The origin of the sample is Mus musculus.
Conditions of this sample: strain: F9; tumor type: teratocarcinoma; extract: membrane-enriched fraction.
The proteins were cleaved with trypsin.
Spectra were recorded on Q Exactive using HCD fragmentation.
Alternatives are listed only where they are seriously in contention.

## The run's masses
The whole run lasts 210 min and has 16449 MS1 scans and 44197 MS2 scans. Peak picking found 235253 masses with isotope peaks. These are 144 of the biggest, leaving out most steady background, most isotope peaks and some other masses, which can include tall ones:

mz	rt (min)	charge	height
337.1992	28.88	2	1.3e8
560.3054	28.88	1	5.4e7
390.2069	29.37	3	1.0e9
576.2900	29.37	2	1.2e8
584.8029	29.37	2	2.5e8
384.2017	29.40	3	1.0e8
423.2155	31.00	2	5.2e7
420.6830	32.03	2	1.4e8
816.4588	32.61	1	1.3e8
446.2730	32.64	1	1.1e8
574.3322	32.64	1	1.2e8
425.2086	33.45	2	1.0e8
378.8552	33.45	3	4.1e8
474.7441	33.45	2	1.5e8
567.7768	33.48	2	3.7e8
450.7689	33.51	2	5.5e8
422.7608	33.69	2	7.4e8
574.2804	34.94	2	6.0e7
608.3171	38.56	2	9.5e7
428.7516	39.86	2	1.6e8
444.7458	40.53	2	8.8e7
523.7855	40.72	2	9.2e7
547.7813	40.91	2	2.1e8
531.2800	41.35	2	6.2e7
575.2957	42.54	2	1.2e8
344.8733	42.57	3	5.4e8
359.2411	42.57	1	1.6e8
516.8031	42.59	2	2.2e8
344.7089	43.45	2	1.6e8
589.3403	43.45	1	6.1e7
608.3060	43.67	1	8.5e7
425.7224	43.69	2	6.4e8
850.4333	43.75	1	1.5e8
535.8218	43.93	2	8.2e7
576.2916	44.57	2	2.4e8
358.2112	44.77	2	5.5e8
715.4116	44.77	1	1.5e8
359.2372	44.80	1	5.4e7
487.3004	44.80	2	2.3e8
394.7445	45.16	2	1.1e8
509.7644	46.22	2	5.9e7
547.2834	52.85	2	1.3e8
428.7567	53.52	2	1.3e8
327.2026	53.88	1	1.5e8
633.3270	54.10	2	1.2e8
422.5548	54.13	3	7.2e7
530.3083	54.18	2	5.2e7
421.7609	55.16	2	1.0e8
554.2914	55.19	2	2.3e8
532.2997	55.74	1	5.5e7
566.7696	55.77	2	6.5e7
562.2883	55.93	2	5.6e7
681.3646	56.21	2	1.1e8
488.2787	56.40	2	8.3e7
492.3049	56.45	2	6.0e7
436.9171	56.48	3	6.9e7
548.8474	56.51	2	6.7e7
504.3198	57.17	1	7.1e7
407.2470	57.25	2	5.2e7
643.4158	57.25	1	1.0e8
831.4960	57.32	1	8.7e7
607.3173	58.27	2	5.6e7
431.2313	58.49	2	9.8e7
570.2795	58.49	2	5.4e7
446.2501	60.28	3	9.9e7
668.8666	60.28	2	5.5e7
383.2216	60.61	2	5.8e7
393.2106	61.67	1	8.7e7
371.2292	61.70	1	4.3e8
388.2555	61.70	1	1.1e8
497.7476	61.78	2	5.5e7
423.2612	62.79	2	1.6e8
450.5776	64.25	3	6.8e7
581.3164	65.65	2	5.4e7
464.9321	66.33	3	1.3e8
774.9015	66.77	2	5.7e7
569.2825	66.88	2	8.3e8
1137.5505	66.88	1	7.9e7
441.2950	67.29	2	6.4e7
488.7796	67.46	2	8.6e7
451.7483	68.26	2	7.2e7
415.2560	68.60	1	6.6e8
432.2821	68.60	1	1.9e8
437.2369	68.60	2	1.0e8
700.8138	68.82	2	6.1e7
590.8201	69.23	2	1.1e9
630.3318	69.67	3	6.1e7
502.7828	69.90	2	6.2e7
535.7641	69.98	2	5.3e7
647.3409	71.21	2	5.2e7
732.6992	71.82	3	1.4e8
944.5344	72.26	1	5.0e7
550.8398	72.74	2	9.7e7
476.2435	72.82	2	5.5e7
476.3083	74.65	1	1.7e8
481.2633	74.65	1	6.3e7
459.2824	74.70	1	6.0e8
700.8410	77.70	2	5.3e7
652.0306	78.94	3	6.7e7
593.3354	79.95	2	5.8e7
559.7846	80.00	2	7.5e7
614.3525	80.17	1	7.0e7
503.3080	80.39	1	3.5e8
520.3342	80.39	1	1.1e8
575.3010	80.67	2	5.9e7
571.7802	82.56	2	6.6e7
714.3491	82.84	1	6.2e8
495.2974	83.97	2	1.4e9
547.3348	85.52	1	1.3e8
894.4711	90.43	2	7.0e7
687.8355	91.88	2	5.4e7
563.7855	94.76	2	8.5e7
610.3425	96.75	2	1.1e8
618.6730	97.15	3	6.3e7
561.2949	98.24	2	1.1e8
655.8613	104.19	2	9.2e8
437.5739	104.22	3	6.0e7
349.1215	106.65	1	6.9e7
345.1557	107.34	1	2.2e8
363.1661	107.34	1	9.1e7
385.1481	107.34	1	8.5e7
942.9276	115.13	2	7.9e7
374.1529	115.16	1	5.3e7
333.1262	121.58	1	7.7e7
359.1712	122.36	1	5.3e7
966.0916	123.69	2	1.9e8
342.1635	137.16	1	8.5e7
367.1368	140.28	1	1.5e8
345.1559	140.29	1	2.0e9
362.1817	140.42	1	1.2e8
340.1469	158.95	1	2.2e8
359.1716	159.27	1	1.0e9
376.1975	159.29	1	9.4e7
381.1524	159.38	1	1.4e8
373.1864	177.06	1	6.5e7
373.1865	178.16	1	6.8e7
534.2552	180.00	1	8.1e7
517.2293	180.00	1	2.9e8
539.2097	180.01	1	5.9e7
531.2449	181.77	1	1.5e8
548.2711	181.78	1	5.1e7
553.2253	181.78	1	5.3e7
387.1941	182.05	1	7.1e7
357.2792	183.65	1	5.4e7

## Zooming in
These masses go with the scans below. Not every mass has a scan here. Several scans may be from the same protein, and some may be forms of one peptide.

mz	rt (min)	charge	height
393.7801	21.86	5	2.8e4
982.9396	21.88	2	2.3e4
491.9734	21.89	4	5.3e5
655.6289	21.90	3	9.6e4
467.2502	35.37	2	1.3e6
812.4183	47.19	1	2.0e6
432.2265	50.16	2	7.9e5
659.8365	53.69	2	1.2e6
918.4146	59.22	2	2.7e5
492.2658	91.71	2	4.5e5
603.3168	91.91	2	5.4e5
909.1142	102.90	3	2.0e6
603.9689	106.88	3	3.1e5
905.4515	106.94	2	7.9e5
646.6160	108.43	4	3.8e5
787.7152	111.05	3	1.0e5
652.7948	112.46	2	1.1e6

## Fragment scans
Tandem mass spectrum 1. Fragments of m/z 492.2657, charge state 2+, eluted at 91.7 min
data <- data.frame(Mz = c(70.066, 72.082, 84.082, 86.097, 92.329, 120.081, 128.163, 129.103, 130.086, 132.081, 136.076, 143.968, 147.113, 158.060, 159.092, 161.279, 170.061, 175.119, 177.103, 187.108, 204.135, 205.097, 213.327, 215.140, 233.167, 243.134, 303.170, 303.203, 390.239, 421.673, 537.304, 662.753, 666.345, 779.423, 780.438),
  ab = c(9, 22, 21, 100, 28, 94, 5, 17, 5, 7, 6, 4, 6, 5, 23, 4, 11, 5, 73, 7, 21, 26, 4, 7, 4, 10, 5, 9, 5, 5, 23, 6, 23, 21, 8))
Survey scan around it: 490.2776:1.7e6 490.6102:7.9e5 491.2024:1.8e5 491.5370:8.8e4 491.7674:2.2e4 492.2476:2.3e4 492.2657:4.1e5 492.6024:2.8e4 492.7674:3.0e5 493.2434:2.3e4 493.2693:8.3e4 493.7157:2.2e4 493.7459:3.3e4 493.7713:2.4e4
Rank 1: GFLEFSVGK - almost certain
From: Transmembrane 7 superfamily member 3 (Tm7sf3, Q9CRG1)
Ion assignments:
m/z 86.097: L/I immonium
m/z 120.081: F immonium
m/z 177.103: a2
m/z 205.097: b2
m/z 666.345: y6
m/z 537.304: y5
m/z 72.082: V immonium
m/z 84.082: K-NH3 immonium
m/z 204.135: y2
m/z 779.423: y7
m/z 129.103: y1-H2O
m/z 243.134: internal-LE
m/z 303.203: y3
m/z 187.108: y2-NH3
m/z 215.140: internal-LE-CO
m/z 147.113: y1
m/z 130.086: y1-NH3
m/z 390.239: y4

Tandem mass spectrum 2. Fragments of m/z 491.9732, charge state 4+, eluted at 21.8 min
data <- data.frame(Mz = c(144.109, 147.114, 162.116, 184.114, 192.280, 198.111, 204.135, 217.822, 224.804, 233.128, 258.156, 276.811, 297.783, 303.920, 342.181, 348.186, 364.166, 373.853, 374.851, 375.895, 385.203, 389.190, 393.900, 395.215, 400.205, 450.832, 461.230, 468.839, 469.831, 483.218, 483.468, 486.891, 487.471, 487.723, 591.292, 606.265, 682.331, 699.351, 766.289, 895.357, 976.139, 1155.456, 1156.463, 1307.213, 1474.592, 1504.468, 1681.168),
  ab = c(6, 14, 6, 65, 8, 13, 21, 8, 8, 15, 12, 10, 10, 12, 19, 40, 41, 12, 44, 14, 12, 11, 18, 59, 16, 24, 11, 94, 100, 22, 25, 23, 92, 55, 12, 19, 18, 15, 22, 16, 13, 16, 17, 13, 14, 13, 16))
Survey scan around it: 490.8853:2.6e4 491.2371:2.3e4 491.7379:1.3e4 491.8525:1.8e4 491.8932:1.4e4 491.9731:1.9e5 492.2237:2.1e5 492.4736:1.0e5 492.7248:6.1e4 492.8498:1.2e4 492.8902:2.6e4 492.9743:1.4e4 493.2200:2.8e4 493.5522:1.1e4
Rank 1: RTHTGEKPYEC[+57.0215]NQC[+57.0215]GK - almost certain
From: Zinc finger protein 182 (Znf182, Q6P560) (or a close relative)
Ion assignments:
m/z 487.471: prec-H2O⁴⁺
m/z 395.215: b3
m/z 487.723: prec-NH3⁴⁺
m/z 364.166: y3
m/z 766.289: y6
m/z 204.135: y2
m/z 606.265: y5
m/z 682.331: b6
m/z 1156.463: y9 13C
m/z 1155.456: y9
m/z 895.357: y7
m/z 147.114: y1
m/z 198.111: b3²⁺
m/z 258.156: b2
m/z 591.292: b10-H2O²⁺

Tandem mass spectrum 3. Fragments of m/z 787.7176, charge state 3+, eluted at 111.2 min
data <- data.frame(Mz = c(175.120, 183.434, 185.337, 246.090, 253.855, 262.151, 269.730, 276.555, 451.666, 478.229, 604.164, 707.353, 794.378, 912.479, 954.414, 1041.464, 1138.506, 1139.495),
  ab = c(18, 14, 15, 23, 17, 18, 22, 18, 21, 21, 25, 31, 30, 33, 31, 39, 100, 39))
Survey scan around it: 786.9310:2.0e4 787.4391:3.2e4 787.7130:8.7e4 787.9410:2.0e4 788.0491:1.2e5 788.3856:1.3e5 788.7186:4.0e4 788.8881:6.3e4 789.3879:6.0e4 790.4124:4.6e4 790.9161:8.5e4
Rank 1: YSQVQYILLDPSC[+57.0215]SGSGMLSR - highly likely
From: 28S rRNA (cytosine-C(5))-methyltransferase (Nsun5, Q8K4F6)
Ion assignments:
m/z 1138.506: y11
m/z 1041.464: y10
m/z 954.414: y9
m/z 707.353: y7
m/z 794.378: y8
m/z 478.229: b4
m/z 262.151: y2
m/z 175.120: y1

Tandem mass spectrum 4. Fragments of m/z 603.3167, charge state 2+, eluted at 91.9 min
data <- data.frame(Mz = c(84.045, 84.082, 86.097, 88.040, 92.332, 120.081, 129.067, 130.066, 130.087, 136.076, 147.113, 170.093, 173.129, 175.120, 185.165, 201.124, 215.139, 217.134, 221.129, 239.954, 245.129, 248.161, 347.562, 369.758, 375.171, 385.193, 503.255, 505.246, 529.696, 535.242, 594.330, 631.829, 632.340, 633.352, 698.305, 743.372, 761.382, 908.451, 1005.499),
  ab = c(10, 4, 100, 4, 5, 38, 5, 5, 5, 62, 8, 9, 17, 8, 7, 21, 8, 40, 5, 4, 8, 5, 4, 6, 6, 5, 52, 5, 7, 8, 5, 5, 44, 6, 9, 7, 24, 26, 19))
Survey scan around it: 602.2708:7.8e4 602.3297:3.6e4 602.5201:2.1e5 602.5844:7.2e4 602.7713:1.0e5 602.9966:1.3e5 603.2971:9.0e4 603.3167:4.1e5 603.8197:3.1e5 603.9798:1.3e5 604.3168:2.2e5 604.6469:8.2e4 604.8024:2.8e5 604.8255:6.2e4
Rank 1: LSPFEPWTTK - almost certain
From: NADH dehydrogenase [ubiquinone] 1 alpha subcomplex subunit 9, mitochondrial (Ndufa9, Q9DC69)
Ion assignments:
m/z 86.097: L/I immonium
m/z 503.255: y8²⁺
m/z 632.340: y5
m/z 217.134: internal-PF-CO
m/z 120.081: F immonium
m/z 908.451: y7
m/z 761.382: y6
m/z 201.124: b2
m/z 1005.499: y8
m/z 173.129: a2
m/z 84.045: E-H2O immonium
m/z 245.129: internal-PF
m/z 147.113: y1
m/z 743.372: y6-H2O
m/z 248.161: y2
m/z 130.087: y1-NH3
m/z 84.082: K-NH3 immonium

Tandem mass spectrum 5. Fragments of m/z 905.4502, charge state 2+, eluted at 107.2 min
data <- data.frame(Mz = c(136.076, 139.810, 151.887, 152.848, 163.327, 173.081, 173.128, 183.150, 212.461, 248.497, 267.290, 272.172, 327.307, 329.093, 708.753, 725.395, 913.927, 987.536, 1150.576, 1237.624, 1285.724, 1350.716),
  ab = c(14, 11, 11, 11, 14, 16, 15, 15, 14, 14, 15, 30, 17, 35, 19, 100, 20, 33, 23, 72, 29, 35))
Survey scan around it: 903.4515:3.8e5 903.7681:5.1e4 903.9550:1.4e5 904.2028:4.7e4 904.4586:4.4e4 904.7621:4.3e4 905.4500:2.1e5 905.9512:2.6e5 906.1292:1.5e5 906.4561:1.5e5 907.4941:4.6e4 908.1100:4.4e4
Rank 1: EC[+57.0215]GLLSYYVPQVEPR - highly likely
From: Small ribosomal subunit protein mS40 (Mrps18b, Q99N84)
Ion assignments:
m/z 725.395: y6
m/z 1237.624: y10
m/z 1350.716: y11
m/z 329.093: b3-H2O
m/z 987.536: y8
m/z 272.172: y2
m/z 1150.576: y9
m/z 136.076: Y immonium

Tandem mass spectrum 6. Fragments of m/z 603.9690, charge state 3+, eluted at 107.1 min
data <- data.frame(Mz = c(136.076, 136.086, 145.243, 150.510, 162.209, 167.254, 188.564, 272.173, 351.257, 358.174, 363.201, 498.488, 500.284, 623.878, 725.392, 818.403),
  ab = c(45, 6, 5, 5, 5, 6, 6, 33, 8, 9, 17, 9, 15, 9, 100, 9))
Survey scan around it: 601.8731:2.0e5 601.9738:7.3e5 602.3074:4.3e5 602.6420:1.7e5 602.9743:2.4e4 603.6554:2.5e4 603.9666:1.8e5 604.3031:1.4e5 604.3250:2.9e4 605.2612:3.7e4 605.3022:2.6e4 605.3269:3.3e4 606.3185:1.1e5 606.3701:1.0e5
Rank 1: EC[+57.0215]GLLSYYVPQVEPR - about even
From: Small ribosomal subunit protein mS40 (Mrps18b, Q99N84), if the peptide is right
Ion assignments:
m/z 725.392: y6
m/z 136.076: Y immonium
m/z 272.173: y2
m/z 363.201: y6²⁺
m/z 500.284: y4

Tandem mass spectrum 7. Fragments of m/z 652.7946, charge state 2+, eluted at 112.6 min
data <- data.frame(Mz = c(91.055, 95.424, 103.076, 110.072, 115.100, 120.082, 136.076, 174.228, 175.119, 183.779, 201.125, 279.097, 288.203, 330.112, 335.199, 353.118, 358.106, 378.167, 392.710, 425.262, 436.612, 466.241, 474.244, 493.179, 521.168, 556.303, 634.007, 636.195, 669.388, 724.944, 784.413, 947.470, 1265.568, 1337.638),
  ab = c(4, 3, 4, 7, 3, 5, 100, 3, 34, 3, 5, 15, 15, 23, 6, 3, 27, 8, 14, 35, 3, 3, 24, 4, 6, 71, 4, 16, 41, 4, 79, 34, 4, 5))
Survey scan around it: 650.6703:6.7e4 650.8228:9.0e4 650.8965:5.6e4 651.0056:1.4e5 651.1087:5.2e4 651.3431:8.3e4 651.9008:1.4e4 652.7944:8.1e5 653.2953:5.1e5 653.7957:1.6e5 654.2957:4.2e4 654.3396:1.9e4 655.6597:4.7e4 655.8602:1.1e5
Rank 1: C[+39.9949]DVYDIMHLR - more likely than not
From: NADH dehydrogenase [ubiquinone] 1 alpha subcomplex subunit 9, mitochondrial (Ndufa9, Q9DC69), if the peptide is right
Ion assignments:
m/z 136.076: Y immonium
m/z 784.413: y6
m/z 556.303: y4
m/z 669.388: y5
m/z 425.262: y3
m/z 947.470: y7
m/z 175.119: y1
m/z 358.106: b3
m/z 474.244: y7²⁺
m/z 330.112: a3
m/z 636.195: b5
m/z 288.203: y2
m/z 279.097: internal-YD
m/z 392.710: y6²⁺
m/z 378.167: internal-DVY
m/z 110.072: H immonium
m/z 335.199: y5²⁺
m/z 521.168: b4
m/z 493.179: a4

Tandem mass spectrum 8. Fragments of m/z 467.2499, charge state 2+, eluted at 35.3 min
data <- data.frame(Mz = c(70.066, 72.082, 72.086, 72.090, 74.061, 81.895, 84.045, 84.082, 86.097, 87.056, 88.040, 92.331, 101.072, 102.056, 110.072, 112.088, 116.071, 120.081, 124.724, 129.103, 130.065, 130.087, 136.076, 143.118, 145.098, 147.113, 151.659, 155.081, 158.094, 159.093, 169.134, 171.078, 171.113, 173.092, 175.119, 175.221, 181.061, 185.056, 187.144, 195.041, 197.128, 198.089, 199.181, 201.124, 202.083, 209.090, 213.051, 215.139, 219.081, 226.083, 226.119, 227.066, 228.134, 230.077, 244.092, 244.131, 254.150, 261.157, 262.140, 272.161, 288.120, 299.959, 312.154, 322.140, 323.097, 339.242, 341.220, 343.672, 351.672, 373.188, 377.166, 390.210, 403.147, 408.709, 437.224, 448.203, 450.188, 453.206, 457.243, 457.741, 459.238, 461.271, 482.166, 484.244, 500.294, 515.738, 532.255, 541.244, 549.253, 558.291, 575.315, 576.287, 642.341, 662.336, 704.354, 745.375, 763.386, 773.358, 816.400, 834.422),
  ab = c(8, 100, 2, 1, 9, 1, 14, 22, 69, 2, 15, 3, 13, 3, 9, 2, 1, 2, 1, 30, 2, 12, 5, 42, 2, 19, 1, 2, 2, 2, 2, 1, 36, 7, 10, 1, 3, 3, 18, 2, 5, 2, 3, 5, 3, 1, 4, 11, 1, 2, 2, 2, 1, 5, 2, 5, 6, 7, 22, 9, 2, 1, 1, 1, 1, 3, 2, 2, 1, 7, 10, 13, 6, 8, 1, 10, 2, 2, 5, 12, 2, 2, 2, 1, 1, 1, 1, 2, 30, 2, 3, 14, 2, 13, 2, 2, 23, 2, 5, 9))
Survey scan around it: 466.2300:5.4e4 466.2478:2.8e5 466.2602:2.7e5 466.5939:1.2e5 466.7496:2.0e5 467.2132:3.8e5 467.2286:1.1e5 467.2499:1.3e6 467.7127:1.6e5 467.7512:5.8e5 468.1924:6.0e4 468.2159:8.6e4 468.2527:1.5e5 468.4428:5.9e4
Rank 1: VATLTADDK - almost certain
From: Transmembrane 7 superfamily member 3 (Tm7sf3, Q9CRG1)
Ion assignments:
m/z 72.082: V immonium
m/z 86.097: L/I immonium
m/z 143.118: a2
m/z 171.113: b2
m/z 549.253: y5
m/z 129.103: y1-H2O
m/z 763.386: y7
m/z 262.140: y2
m/z 84.082: K-NH3 immonium
m/z 147.113: y1
m/z 187.144: internal-TL-CO
m/z 88.040: D immonium
m/z 662.336: y6
m/z 130.087: y1-NH3
m/z 215.139: internal-TL
m/z 377.166: y3
m/z 448.203: y4
m/z 834.422: y8
m/z 272.161: b3
m/z 74.061: T immonium
m/z 408.709: y8-H2O²⁺
m/z 373.188: y7-H2O²⁺
m/z 173.092: internal-AT
m/z 403.147: internal-TADD
m/z 254.150: b3-H2O
m/z 244.131: y2-H2O
m/z 197.128: internal-TL-H2O
m/z 145.098: internal-AT-CO
m/z 288.120: internal-TAD
m/z 155.081: internal-AT-H2O
m/z 745.375: y7-H2O

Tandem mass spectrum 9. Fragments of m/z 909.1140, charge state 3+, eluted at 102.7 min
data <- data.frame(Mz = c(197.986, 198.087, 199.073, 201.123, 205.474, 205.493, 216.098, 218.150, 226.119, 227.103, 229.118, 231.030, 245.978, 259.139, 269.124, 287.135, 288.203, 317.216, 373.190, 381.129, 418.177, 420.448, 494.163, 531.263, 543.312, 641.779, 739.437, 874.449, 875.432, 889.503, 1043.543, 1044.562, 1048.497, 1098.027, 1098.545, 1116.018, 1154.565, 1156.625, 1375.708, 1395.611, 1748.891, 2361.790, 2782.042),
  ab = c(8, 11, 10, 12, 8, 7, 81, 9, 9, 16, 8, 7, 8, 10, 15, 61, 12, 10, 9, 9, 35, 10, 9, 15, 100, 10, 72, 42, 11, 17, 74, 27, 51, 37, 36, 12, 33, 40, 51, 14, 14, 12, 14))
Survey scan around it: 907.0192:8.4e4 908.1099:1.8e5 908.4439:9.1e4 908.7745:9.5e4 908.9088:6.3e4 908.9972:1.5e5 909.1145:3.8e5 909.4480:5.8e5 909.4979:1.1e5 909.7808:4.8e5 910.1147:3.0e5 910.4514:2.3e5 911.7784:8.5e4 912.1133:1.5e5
Rank 1: NTAMLVC[+57.0215]STPQFPHGVMDPVPEVAK - highly likely
From: Sphingosine-1-phosphate lyase 1 (Sgpl1, Q8R0X7)
Ion assignments:
m/z 543.312: y5
m/z 216.098: b2
m/z 739.437: y7
m/z 287.135: b3
m/z 1048.497: y19²⁺
m/z 1375.708: y13
m/z 874.449: y16²⁺
m/z 1098.027: y20²⁺
m/z 418.177: b4
m/z 1154.565: y21²⁺
m/z 227.103: internal-PE
m/z 531.263: b5
m/z 269.124: b3-H2O
m/z 201.123: y2-NH3
m/z 198.087: b2-H2O
m/z 199.073: b2-NH3
m/z 317.216: y3
m/z 259.139: a3
m/z 373.190: internal-LVC[+57.0215]
m/z 226.119: internal-PQ
m/z 218.150: y2
m/z 229.118: internal-EV

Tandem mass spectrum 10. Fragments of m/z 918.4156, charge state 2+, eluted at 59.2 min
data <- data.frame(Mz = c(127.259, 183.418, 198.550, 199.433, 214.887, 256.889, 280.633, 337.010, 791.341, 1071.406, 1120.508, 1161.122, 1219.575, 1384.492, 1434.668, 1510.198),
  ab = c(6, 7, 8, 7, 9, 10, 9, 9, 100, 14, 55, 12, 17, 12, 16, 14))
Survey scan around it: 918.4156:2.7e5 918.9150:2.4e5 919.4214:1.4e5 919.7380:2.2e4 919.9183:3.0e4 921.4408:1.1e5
Rank 1: GDASASQVTDIPEDSESK - about even
From: ATPase family AAA domain-containing protein 2 (Atad2, Q8CDM1), if the peptide is right
Ion assignments:
m/z 791.341: y7
m/z 1120.508: y10
m/z 1219.575: y11
m/z 1434.668: y13

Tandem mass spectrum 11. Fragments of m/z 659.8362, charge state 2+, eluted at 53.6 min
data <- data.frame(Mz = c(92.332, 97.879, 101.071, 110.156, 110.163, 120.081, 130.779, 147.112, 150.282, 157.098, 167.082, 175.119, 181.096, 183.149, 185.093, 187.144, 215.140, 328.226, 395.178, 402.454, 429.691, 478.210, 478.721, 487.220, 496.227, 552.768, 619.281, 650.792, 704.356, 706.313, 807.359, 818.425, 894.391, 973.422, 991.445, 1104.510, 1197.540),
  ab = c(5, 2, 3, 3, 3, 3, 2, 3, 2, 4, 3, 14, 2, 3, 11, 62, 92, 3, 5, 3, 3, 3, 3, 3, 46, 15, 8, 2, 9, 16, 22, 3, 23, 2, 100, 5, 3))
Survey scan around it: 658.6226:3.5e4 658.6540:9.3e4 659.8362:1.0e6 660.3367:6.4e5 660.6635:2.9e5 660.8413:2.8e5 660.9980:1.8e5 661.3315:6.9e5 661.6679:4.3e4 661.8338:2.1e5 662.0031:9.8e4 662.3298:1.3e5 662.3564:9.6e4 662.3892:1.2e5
Rank 1: TLLPSTSGTGNDR - almost certain
From: Transmembrane 7 superfamily member 3 (Tm7sf3, Q9CRG1)
Ion assignments:
m/z 991.445: y10
m/z 215.140: b2
m/z 187.144: a2
m/z 496.227: y10²⁺
m/z 894.391: y9
m/z 807.359: y8
m/z 706.313: y7
m/z 552.768: y11²⁺
m/z 175.119: y1
m/z 185.093: internal-PS
m/z 619.281: y6
m/z 395.178: y8-H2O²⁺
m/z 157.098: internal-PS-CO
m/z 487.220: y10-H2O²⁺
m/z 328.226: b3
m/z 167.082: internal-PS-H2O

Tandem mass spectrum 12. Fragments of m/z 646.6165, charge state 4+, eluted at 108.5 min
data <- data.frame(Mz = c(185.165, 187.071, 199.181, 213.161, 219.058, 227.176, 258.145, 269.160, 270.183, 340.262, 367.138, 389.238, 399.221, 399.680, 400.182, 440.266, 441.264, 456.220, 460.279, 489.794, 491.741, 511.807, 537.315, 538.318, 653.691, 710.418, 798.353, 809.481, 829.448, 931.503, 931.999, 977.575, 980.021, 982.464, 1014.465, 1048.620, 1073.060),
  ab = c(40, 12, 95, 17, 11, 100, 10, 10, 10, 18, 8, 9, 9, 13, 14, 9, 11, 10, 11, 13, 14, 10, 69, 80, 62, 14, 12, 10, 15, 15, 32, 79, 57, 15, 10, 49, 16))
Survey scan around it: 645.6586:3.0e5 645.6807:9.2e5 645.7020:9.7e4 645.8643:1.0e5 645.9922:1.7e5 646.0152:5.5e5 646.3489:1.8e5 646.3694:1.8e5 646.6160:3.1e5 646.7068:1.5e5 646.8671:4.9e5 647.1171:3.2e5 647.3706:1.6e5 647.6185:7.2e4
Rank 1: LLIVGEPGFGQSSHLAPAVIHALEK - almost certain
From: ATPase family AAA domain-containing protein 2 (Atad2, Q8CDM1)
Ion assignments:
m/z 227.176: b2
m/z 199.181: a2
m/z 977.575: y9
m/z 653.691: y19³⁺
m/z 980.021: y19²⁺
m/z 1048.620: y10
m/z 185.165: internal-IV-CO
m/z 931.999: y18²⁺ 13C
m/z 340.262: b3
m/z 213.161: internal-IV
m/z 1073.060: y21²⁺
m/z 931.503: y18²⁺
m/z 829.448: y16²⁺
m/z 710.418: y6
m/z 187.071: internal-GE
m/z 460.279: y4
m/z 258.145: y2-H2O
m/z 809.481: y7
m/z 270.183: internal-IVG
m/z 399.221: internal-IVGE
m/z 389.238: y3

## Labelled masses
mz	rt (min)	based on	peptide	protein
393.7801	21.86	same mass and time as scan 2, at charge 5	RTHTGEKPYEC[+57.0215]NQC[+57.0215]GK	Znf182 (or a close relative)
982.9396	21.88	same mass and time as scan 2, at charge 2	RTHTGEKPYEC[+57.0215]NQC[+57.0215]GK	Znf182 (or a close relative)
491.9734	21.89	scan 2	RTHTGEKPYEC[+57.0215]NQC[+57.0215]GK	Znf182 (or a close relative)
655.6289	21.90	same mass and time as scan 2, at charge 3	RTHTGEKPYEC[+57.0215]NQC[+57.0215]GK	Znf182 (or a close relative)
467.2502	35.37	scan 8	VATLTADDK	Tm7sf3
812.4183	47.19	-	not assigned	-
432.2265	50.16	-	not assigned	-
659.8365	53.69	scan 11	TLLPSTSGTGNDR	Tm7sf3
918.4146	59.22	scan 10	GDASASQVTDIPEDSESK (uncertain)	Atad2, if the peptide is right
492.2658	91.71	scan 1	GFLEFSVGK	Tm7sf3
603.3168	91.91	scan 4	LSPFEPWTTK	Ndufa9
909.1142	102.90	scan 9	NTAMLVC[+57.0215]STPQFPHGVMDPVPEVAK	Sgpl1
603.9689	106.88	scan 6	EC[+57.0215]GLLSYYVPQVEPR (uncertain)	Mrps18b, if the peptide is right
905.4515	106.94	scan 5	EC[+57.0215]GLLSYYVPQVEPR	Mrps18b
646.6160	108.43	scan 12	LLIVGEPGFGQSSHLAPAVIHALEK	Atad2
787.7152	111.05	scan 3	YSQVQYILLDPSC[+57.0215]SGSGMLSR	Nsun5
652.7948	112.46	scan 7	C[+39.9949]DVYDIMHLR (uncertain)	Ndufa9, if the peptide is right

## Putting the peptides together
- Scans 1, 8 and 11: 3 peptides of Transmembrane 7 superfamily member 3 (Tm7sf3, Q9CRG1). These scans cover residues 26-34, 78-90 and 226-234 of its 565 residues.